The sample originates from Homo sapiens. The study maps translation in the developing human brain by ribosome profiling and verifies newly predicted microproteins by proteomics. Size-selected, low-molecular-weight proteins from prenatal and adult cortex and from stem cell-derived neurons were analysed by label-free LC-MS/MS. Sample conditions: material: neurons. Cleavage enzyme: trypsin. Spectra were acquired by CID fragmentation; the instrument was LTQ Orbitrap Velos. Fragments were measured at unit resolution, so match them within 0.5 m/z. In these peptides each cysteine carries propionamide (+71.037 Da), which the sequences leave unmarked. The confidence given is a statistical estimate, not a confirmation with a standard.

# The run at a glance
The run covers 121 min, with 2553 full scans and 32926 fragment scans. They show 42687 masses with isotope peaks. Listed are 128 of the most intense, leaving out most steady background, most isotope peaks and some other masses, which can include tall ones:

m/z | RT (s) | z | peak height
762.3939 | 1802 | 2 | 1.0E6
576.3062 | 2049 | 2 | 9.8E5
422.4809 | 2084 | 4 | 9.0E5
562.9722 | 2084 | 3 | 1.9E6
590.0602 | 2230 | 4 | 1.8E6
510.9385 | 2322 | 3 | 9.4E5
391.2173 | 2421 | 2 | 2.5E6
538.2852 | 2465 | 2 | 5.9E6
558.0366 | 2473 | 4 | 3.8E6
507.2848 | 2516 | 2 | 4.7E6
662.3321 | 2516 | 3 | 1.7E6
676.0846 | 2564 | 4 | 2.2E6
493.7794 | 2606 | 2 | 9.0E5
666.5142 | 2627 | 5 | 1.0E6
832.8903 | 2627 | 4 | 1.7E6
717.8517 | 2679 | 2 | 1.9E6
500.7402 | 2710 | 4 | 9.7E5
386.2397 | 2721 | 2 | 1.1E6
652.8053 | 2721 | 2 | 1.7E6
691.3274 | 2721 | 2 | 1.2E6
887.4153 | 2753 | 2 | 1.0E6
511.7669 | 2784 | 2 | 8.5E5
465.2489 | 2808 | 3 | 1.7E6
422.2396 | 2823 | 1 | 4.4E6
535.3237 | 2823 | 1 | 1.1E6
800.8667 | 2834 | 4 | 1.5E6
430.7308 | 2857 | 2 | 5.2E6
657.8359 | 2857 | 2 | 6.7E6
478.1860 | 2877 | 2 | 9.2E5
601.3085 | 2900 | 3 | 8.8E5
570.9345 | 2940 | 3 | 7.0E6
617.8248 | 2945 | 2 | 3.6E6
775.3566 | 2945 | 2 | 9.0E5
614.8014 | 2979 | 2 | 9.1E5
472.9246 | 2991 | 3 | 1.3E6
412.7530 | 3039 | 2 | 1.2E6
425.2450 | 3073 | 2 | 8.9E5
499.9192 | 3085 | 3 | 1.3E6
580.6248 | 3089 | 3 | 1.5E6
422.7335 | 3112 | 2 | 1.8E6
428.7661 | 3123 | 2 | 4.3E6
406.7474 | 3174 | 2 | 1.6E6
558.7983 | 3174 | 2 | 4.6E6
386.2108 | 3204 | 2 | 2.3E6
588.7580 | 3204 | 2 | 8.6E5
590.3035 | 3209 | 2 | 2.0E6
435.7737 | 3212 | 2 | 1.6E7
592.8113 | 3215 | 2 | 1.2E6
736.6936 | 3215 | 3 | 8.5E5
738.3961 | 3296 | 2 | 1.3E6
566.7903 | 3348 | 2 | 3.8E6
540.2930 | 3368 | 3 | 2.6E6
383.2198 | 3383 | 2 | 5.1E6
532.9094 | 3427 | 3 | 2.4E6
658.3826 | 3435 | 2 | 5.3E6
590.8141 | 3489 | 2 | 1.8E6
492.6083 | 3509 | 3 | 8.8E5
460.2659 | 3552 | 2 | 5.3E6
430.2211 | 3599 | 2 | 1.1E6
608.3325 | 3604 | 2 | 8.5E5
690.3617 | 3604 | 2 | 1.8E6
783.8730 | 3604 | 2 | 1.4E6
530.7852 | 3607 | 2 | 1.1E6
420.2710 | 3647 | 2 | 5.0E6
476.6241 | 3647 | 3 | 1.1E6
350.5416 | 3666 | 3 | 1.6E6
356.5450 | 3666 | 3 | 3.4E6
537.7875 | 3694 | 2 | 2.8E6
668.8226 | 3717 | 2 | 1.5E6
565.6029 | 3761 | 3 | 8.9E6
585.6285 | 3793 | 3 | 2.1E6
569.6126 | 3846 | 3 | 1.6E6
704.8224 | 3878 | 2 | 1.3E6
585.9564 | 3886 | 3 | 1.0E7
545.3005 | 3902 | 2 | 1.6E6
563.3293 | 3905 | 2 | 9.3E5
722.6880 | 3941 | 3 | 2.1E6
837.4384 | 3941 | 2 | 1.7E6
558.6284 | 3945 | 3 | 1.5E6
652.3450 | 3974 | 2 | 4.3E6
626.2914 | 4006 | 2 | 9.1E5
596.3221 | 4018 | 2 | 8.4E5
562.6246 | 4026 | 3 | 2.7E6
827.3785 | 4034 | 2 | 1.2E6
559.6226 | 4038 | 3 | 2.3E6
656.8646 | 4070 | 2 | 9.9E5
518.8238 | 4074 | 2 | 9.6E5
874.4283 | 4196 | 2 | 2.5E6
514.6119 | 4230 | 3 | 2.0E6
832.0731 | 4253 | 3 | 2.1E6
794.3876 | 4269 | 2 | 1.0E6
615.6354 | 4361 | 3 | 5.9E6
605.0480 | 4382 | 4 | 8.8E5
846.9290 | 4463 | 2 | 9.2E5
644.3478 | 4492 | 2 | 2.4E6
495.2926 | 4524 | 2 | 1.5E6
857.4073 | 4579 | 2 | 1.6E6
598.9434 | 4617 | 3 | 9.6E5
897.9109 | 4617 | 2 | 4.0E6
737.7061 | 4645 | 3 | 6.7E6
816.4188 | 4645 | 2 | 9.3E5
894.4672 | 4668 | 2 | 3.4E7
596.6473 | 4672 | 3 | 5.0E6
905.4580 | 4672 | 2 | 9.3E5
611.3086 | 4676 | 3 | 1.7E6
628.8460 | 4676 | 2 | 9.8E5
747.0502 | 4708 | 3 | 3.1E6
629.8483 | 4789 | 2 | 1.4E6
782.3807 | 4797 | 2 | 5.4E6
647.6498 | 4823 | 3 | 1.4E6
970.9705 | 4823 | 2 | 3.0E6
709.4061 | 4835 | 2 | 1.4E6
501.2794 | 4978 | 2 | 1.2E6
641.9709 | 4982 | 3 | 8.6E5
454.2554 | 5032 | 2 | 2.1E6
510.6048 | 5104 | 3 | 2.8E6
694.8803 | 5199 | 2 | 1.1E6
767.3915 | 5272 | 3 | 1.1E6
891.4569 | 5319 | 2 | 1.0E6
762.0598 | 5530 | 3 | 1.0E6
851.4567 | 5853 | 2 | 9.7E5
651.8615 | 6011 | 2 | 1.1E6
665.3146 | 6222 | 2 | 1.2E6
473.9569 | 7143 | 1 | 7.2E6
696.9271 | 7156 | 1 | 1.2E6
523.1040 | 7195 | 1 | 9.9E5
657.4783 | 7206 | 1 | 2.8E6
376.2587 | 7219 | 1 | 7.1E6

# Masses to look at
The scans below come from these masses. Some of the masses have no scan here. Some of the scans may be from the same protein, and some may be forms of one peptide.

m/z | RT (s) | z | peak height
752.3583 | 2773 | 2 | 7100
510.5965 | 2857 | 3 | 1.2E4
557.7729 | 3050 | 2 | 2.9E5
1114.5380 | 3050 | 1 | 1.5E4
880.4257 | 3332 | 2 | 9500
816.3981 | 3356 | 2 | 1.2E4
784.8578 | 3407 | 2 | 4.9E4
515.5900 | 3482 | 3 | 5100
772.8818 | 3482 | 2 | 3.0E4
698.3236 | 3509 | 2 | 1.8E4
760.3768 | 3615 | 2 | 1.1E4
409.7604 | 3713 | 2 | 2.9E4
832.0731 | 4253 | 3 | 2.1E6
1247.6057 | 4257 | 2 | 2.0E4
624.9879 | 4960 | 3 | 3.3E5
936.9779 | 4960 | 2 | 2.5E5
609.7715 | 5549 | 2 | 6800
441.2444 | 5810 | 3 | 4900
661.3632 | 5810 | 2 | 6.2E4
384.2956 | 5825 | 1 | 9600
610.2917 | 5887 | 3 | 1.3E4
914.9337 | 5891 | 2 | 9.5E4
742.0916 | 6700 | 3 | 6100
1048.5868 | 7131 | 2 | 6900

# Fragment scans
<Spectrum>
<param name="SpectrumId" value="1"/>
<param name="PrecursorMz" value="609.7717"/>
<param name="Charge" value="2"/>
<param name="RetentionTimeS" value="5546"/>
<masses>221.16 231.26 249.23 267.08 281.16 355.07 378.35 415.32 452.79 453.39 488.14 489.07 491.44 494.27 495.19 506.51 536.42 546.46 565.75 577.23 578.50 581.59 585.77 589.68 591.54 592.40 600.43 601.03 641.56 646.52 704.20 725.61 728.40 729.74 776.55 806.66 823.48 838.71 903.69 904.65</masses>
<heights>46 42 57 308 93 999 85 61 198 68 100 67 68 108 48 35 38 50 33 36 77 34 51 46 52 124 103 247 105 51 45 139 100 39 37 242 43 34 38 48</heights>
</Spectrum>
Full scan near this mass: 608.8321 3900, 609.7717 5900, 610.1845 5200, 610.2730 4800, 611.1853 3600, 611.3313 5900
Peak labels:
mz,ion
249.23,y2 +TE
494.27,y4 +MN
641.56,y5 +F
728.40,y6 +S
378.35,b3 +TEF
491.44,b4 +L
578.50,b5 +S
725.61,b6 +F
823.48,y7-H2O
601.03,parent-H2O(2+)
495.19,y4 13C
Possible peptides:
1. TEFLSFMNTE, almost certain, 99%
From: Protein S100-A11 (S100A11, P31949)

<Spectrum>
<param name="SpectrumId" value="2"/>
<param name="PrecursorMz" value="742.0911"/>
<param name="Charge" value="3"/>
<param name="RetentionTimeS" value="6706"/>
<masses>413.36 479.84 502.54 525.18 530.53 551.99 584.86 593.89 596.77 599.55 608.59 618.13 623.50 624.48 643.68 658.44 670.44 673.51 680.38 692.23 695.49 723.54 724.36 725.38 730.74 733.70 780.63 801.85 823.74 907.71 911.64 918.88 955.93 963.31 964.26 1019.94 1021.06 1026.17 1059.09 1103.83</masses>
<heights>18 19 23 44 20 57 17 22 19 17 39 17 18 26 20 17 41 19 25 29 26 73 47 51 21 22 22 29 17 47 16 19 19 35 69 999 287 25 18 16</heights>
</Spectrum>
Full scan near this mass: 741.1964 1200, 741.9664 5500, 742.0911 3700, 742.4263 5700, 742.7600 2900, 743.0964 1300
Peak labels:
mz,ion
551.99,b10(2+)
608.59,b11(2+) +L
963.31,b17(2+)
1019.94,b18(2+) +L
Possible peptides:
1. KHVPEEVLAVLEQEPIILPA, more likely than not, 80%
From: Bleomycin hydrolase (BLMH, Q13867), if the peptide is right

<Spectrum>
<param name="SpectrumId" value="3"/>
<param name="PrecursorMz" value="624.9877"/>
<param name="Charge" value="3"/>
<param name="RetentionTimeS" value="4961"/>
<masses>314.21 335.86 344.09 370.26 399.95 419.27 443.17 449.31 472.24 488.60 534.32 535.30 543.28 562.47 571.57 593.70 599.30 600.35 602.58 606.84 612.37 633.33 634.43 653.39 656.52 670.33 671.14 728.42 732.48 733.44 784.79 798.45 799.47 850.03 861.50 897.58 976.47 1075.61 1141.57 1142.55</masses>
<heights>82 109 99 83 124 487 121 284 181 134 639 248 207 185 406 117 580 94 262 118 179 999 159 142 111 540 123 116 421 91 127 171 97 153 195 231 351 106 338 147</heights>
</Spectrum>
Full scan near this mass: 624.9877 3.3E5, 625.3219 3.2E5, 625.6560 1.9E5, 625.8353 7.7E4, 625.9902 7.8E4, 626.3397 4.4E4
Peak labels:
mz,ion
419.27,y3 +IMR
534.32,y4 +D
633.33,y5 +V
732.48,y6 +V
861.50,y7 +E
976.47,y8 +D
1075.61,y9 +V
602.58,y10(2+) +Q
370.26,b3 +LQQ
599.30,b5 +TQ
335.86,b6(2+) +A
798.45,b7 +Q
897.58,b8 +V
449.31,b8(2+)
1141.57,b10 +DE
571.57,b10(2+)
850.03,b15(2+)
653.39,b6-NH3
562.47,b10-H2O(2+)
670.33,b6 or b12(2+)
535.30,y4 13C
600.35,b5 13C
634.43,y5 13C
733.44,y6 13C
799.47,b7 13C
1142.55,b10 13C
Possible peptides:
1. LQQTQAQVDEVVDIMR, almost certain, 99%
From: Vesicle-associated membrane protein 2 (VAMP2, P63027)

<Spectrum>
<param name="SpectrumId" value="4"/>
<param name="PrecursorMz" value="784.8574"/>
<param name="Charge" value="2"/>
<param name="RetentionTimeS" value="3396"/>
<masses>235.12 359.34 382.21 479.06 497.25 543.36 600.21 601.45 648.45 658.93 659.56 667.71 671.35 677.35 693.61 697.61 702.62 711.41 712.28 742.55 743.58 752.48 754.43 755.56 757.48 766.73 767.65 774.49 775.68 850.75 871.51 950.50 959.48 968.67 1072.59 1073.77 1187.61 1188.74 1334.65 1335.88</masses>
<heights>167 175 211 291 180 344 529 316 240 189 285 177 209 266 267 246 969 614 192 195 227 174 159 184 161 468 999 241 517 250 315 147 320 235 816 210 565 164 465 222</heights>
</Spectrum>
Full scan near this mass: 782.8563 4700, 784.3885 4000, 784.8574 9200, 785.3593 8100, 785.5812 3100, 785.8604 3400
Peak labels:
mz,ion
235.12,y2 +SE
382.21,y3 +F
497.25,y4 +D
774.49,b7
959.48,b9 +GQ
1072.59,b10 +L
1187.61,b11 +D
1334.65,b12 +F
711.41,b13(2+) +S
757.48,b7-NH3
775.68,parent-H2O(2+)
1073.77,b10 13C
1188.74,b11 13C
Possible peptides:
1. KLDTNSDGQLDFSE, almost certain, 99%
From: Protein S100-A11 (S100A11, P31949)

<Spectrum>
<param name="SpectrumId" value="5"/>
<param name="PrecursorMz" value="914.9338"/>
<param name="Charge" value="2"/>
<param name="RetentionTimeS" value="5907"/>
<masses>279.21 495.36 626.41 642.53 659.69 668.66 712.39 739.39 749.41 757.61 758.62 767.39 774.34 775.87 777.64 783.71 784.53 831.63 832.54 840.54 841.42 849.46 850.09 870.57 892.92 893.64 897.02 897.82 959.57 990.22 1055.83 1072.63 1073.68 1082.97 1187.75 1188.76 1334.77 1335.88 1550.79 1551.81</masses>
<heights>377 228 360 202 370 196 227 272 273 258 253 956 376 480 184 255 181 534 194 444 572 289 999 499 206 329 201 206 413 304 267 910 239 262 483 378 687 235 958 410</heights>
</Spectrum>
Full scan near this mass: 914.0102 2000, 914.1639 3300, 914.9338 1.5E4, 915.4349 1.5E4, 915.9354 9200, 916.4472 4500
Against scan 4, the neutral mass is about 260.15 Da heavier. The peaks in common include that scan's b7, b9, b10, b11 and b12. Shifted by that mass: scan 4's y2 to 495.36 (y4 here).
Peak labels:
mz,ion
279.21,y2 +FL
495.36,y4 +SE
870.57,y7 +LDF
1055.83,y9 +GQ
659.69,b6
774.34,b7 +D
831.63,b8 +G
959.57,b9 +Q
1072.63,b10 +L
1187.75,b11 +D
1334.77,b12 +F
1550.79,b14 +SE
849.46,b15(2+) +F
739.39,y6-H2O
642.53,y5 or b6-NH3
757.61,y6 or b7-NH3
832.54,b8 13C
1073.68,b10 13C
1188.76,b11 13C
1335.88,b12 13C
1551.81,b14 13C
Possible peptides:
1. KLDTNSDGQLDFSEFL, almost certain, 99%
From: Protein S100-A11 (S100A11, P31949)

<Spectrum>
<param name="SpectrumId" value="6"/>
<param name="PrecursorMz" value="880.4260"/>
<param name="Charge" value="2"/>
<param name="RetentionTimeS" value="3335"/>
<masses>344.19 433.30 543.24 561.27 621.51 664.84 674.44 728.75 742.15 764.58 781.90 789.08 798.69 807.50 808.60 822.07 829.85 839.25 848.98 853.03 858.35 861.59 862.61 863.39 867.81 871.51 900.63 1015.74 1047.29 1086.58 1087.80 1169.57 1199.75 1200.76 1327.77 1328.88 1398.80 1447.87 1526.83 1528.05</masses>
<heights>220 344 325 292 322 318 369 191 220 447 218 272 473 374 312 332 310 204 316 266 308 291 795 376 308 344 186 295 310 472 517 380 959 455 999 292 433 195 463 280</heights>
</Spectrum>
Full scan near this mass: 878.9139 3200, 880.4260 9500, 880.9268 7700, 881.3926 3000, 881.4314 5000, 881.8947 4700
Peak labels:
mz,ion
433.30,y5
561.27,y6 +Q
674.44,y7 +L
1087.80,y11
900.63,b8
1015.74,b9 +D
1086.58,b10 +A
1199.75,b11 +L
1327.77,b12 +Q
1398.80,b13 +A
728.75,b14(2+) +G
1526.83,b15 +A
807.50,b16(2+) +S
344.19,y4-H2O
871.51,parent-H2O(2+)
1200.76,b11 13C
1328.88,b12 13C
Possible peptides:
1. LSELDDRADALQAGASQ, almost certain, 99%
From: Vesicle-associated membrane protein 2 (VAMP2, P63027) (or a close relative)

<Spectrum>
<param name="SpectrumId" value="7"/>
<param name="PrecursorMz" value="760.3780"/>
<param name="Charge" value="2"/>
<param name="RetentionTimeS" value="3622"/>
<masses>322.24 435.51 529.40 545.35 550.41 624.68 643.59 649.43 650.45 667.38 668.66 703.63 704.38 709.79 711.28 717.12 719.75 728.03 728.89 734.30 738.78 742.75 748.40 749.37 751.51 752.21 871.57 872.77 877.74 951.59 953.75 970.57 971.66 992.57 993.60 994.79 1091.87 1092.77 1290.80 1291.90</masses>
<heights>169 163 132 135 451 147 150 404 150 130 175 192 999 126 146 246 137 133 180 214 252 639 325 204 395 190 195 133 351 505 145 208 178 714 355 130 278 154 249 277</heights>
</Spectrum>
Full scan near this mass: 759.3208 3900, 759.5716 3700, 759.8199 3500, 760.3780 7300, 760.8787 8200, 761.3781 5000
Peak labels:
mz,ion
322.24,y2 +M[Oxidation]R
435.51,y3 +I
550.41,y4 +D
649.43,y5 +V
748.40,y6 +V
877.74,y7 +E
992.57,y8 +D
1290.80,y11 +AQV
871.57,b8
970.57,b9 +V
751.51,parent-H2O(2+)
650.45,y5 13C
749.37,y6 13C
993.60,y8 13C
Possible peptides:
1. TQAQVDEVVDIM[Oxidation]R, almost certain, 99%
From: Vesicle-associated membrane protein 2 (VAMP2, P63027)

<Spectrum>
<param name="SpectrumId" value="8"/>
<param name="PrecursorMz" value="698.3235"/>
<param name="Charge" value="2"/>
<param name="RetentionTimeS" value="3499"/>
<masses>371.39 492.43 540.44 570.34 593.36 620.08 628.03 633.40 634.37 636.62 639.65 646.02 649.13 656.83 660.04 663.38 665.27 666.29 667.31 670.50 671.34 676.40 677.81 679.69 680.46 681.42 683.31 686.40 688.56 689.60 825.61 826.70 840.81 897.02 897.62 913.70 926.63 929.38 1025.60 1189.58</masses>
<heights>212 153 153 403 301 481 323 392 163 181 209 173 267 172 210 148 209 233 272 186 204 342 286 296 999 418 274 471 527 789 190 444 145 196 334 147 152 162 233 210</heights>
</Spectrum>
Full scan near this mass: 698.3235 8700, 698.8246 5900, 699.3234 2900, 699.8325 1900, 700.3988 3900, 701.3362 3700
Peak labels:
mz,ion
826.70,y8
897.62,y9 +A
1025.60,y10 +Q
371.39,b4
570.34,b6 +QA
913.70,b10
1189.58,b12 +FE
670.50,a8
680.46,b8-H2O or y6-H2O
689.60,parent-H2O(2+)
Possible peptides:
1. ADALQAGASQFETS, more likely than not, 65%
From: Vesicle-associated membrane protein 2 (VAMP2, P63027) (or a close relative), if the peptide is right

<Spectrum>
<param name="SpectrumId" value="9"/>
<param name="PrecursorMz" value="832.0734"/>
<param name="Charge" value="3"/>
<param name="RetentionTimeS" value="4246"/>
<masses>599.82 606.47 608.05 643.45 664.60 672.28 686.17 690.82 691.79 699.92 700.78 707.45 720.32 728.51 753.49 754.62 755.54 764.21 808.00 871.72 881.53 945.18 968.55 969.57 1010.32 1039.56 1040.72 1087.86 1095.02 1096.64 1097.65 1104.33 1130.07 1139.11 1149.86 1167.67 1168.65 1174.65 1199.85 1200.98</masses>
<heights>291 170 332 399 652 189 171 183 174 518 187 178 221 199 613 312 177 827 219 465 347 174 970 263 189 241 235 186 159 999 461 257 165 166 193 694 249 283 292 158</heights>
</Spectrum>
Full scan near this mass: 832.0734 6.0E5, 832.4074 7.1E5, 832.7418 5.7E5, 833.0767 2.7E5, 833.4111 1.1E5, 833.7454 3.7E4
Against scan 6, this peptide measures about 734.36 Da heavier. Recurring here: that scan's b14(2+). Moved by the same mass, divided by the ion's charge: that scan's b16(2+) to 1174.65 (b23(2+) here), y5 to 1167.67 (y12 here).
Peak labels:
mz,ion
606.47,y6
753.49,y7 +F
881.53,y8 +Q
968.55,y9 +S
1039.56,y10 +A
1096.64,y11 +G
1167.67,y12 +A
608.05,y18(3+)
664.60,b12(2+)
699.92,b13(2+) +A
728.51,b14(2+) +G
764.21,b15(2+) +A
871.72,b17(2+) +SQ
945.18,b18(2+) +F
1174.65,b23(2+)
754.62,y7 13C
969.57,y9 13C
1097.65,y11 13C
1168.65,y12 13C
Possible peptides:
1. LSELDDRADALQAGASQFETSAAK, highly likely, 90%
From: Vesicle-associated membrane protein 2 (VAMP2, P63027) (or a close relative)

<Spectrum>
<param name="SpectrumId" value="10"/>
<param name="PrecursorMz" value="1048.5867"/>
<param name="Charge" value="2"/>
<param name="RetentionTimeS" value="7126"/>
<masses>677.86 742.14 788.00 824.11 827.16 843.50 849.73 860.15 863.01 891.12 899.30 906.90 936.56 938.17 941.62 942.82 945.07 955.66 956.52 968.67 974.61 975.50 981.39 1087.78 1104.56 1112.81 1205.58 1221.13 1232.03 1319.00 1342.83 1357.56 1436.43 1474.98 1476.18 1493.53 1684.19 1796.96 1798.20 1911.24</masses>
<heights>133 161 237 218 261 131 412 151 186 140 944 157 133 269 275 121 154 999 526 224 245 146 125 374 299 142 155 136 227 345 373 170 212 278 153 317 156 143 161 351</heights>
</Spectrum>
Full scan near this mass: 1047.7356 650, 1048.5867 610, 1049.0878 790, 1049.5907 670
Peak labels: no assignments
Possible peptides: no reliable match

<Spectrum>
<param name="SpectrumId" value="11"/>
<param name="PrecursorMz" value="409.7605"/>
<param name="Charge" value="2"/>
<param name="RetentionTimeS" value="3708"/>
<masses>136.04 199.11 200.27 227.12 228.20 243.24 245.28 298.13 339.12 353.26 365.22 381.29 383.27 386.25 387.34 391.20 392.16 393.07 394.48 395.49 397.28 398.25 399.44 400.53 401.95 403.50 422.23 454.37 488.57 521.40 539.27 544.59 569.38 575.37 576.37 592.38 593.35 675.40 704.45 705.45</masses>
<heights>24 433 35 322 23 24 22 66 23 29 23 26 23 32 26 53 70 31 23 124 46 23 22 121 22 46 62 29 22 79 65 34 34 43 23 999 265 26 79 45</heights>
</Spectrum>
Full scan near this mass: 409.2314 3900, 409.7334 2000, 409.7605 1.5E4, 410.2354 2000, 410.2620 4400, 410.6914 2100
Peak labels:
mz,ion
422.23,y3 +FQK
521.40,y4 +V
592.38,y5 +A
353.26,y6(2+) +I
227.12,b2 +LI
298.13,b3 +A
397.28,b4 +V
575.37,y5-NH3
199.11,a2
400.53,parent-H2O(2+)
593.35,y5 13C
Possible peptides:
1. LIAVFQK, almost certain, 99%
From: Protein S100-A11 (S100A11, P31949)

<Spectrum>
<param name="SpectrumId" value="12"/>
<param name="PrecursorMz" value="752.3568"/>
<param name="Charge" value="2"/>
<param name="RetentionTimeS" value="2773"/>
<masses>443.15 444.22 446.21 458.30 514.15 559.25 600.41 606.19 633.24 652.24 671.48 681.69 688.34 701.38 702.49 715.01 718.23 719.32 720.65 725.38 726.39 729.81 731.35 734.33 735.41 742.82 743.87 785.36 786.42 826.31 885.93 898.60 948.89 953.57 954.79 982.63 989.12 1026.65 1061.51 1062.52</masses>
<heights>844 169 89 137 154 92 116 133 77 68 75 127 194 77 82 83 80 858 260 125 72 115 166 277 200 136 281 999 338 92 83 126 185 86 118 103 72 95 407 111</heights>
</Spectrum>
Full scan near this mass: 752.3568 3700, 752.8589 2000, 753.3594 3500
Peak labels:
mz,ion
443.15,y6
514.15,y7 +A
688.34,y9 +SS
785.36,y10 +P
606.19,b5
719.32,b6 +L
1061.51,b10
701.38,b6-H2O
444.22,y6 13C
786.42,y10 13C
1062.52,b10 13C
Possible peptides:
1. SCKSELPSSAPGGGGV, highly likely, 90%
From: FXYD domain-containing ion transport regulator 7 (FXYD7, P58549)

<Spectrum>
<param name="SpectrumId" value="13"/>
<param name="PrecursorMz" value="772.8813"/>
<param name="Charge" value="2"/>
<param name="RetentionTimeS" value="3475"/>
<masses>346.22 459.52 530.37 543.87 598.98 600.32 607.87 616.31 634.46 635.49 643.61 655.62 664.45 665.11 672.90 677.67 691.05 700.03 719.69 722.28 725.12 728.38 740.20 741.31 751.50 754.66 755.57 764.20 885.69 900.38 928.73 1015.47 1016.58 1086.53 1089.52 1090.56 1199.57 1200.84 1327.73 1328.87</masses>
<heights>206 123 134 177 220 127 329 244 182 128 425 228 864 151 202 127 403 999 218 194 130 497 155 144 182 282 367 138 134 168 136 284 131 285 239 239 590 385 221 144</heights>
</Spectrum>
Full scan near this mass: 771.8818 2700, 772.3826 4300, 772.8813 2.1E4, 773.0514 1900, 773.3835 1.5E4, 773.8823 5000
Against scan 6, the neutral mass is about 215.09 Da lighter. The peaks in common include that scan's b8, b9, b10, b11, b12 and b14(2+). Shifted by that mass, divided by the ion's charge: scan 6's b16(2+) to 700.03 (b13(2+) here), y6 to 346.22 (y4 here).
Peak labels:
mz,ion
346.22,y4
530.37,y6 +AL
672.90,y13(2+)
900.38,b8
1015.47,b9 +D
1086.53,b10 +A
543.87,b10(2+)
1199.57,b11 +L
600.32,b11(2+)
1327.73,b12 +Q
664.45,b12(2+)
700.03,b13(2+) +A
728.38,b14(2+) +G
764.20,parent-H2O(2+)
1016.58,b9 13C
1328.87,b12 13C
Possible peptides:
1. LSELDDRADALQAGA, almost certain, 99%
From: Vesicle-associated membrane protein 2 (VAMP2, P63027) (or a close relative)

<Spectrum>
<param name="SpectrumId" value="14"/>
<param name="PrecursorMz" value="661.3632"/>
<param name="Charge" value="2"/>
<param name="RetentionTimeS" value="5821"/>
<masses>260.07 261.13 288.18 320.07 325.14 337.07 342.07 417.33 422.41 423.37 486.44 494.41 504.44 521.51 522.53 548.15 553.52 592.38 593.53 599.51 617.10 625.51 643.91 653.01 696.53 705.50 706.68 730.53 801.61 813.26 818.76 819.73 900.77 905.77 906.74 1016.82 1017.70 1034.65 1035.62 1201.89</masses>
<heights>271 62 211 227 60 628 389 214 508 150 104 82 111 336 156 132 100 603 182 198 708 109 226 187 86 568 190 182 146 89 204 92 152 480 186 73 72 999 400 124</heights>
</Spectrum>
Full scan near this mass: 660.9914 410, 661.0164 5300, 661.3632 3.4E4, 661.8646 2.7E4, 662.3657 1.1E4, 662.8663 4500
Relative to scan 11, this peptide measures about 503.21 Da heavier. The peaks in common include scan 11's y3, y4 and y5. Moved by the same mass: that scan's b2 to 730.53 (b6 here), b3 to 801.61 (b7 here), b4 to 900.77 (b8 here).
Peak labels:
mz,ion
422.41,y3 +FQK
521.51,y4 +V
592.38,y5 +A
705.50,y6 +I
818.76,y7 +L
905.77,y8 +S
1034.65,y9 +E
288.18,b2 +CI
417.33,b3 +E
504.44,b4 +S
730.53,b6 +LI
801.61,b7 +A
900.77,b8 +V
1016.82,y9-H2O
486.44,b4-H2O
599.51,b5-H2O
423.37,y3 13C
522.53,y4 13C
593.53,y5 13C
706.68,y6 13C
819.73,y7 13C
906.74,y8 13C
1035.62,y9 13C
Possible peptides:
1. CIESLIAVFQK, almost certain, 99%
From: Protein S100-A11 (S100A11, P31949)

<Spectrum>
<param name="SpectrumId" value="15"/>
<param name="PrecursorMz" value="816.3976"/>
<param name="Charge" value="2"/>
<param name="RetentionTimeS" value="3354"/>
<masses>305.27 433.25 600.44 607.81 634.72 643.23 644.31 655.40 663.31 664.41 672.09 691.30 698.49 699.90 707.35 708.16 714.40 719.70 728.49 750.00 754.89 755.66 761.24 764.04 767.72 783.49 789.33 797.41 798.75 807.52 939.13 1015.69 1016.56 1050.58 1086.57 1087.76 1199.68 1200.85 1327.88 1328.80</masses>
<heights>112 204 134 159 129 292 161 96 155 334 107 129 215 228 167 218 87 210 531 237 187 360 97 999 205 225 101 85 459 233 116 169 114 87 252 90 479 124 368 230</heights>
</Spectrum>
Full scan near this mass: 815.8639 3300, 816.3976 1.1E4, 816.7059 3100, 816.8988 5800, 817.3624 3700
Against scan 13, the neutral mass is about 87.03 Da heavier. Shared peaks include that scan's b9, b10, b11, b12, b12(2+), b13(2+) and b14(2+). Shifted by that mass: scan 13's y4 to 433.25 (y5 here).
Peak labels:
mz,ion
305.27,y4
433.25,y5 +Q
1015.69,b9
1086.57,b10 +A
1199.68,b11 +L
1327.88,b12 +Q
664.41,b12(2+)
699.90,b13(2+) +A
728.49,b14(2+) +G
764.04,b15(2+) +A
714.40,y8-H2O
655.40,b6-H2O
600.44,y7-NH3 or b11(2+)
807.52,parent-H2O(2+)
1016.56,b9 13C
1087.76,b10 13C
1200.85,b11 13C
1328.80,b12 13C
Possible peptides:
1. LSELDDRADALQAGAS, highly likely, 90%
From: Vesicle-associated membrane protein 2 (VAMP2, P63027) (or a close relative)

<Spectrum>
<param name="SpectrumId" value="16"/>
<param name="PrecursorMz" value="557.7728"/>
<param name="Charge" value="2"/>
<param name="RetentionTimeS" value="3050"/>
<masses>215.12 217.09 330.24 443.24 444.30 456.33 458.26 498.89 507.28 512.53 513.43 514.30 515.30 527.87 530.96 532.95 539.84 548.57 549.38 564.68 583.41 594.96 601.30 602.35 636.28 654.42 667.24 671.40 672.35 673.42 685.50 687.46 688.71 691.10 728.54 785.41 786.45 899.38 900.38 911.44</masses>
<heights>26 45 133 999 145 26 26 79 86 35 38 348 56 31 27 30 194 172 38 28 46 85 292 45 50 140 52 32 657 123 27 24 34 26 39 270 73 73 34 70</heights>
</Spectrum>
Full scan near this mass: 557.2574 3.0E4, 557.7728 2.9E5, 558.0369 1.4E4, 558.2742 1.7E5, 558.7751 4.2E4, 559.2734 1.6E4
Compared with scan 12, this peptide measures about 389.17 Da lighter. The peaks in common include scan 12's y6 and y10. Shifted by that mass: that scan's b5 to 217.09 (b2 here), b6 to 330.24 (b3 here), b10 to 672.35 (b7 here).
Peak labels:
mz,ion
443.24,y6
785.41,y10
217.09,b2 +SE
330.24,b3 +L
672.35,b7
215.12,y3-NH3
654.42,b7-H2O
514.30,y7 or b5
601.30,y8 or b6
548.57,parent-H2O(2+)
444.30,y6 13C
673.42,b7 13C
786.45,y10 13C
Possible peptides:
1. SELPSSAPGGGGV, almost certain, 99%
From: FXYD domain-containing ion transport regulator 7 (FXYD7, P58549)

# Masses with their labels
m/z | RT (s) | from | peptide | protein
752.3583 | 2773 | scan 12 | SCKSELPSSAPGGGGV | FXYD7
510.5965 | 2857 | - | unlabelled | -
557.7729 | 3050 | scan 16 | SELPSSAPGGGGV | FXYD7
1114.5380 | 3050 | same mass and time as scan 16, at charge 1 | SELPSSAPGGGGV | FXYD7
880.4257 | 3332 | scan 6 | LSELDDRADALQAGASQ | VAMP2 (or a close relative)
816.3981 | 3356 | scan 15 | LSELDDRADALQAGAS | VAMP2 (or a close relative)
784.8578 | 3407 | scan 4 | KLDTNSDGQLDFSE | S100A11
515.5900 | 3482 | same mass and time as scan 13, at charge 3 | LSELDDRADALQAGA | VAMP2 (or a close relative)
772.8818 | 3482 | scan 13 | LSELDDRADALQAGA | VAMP2 (or a close relative)
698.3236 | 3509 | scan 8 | ADALQAGASQFETS (uncertain) | VAMP2 (or a close relative), if the peptide is right
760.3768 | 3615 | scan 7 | TQAQVDEVVDIM[Oxidation]R | VAMP2
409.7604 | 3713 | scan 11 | LIAVFQK | S100A11
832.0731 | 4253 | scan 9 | LSELDDRADALQAGASQFETSAAK | VAMP2 (or a close relative)
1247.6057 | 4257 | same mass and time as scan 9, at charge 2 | LSELDDRADALQAGASQFETSAAK | VAMP2 (or a close relative)
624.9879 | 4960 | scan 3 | LQQTQAQVDEVVDIMR | VAMP2
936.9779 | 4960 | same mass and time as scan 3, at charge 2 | LQQTQAQVDEVVDIMR | VAMP2
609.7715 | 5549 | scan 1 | TEFLSFMNTE | S100A11
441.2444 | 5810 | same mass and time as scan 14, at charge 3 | CIESLIAVFQK | S100A11
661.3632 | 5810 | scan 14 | CIESLIAVFQK | S100A11
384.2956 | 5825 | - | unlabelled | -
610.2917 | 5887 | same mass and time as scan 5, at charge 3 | KLDTNSDGQLDFSEFL | S100A11
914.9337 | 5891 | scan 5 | KLDTNSDGQLDFSEFL | S100A11
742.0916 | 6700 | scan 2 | KHVPEEVLAVLEQEPIILPA (uncertain) | BLMH, if the peptide is right
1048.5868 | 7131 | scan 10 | unlabelled | -

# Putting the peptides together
- Scans 1, 4, 5, 11 and 14: 5 peptides of Protein S100-A11 (S100A11, P31949). These scans cover residues 13-23, 37-46 and 66-81 of its 105 residues.
- Scans 3, 6, 7, 9, 13 and 15: 6 peptides of Vesicle-associated membrane protein 2 (VAMP2, P63027). These scans cover residues 32-47 and 60-83 of its 116 residues. 4 of the peptides could also come from a close relative. Scan 8 may belong here too.
- Scans 12 and 16: 2 peptides of FXYD domain-containing ion transport regulator 7 (FXYD7, P58549). These scans cover residues 65-80 of its 80 residues.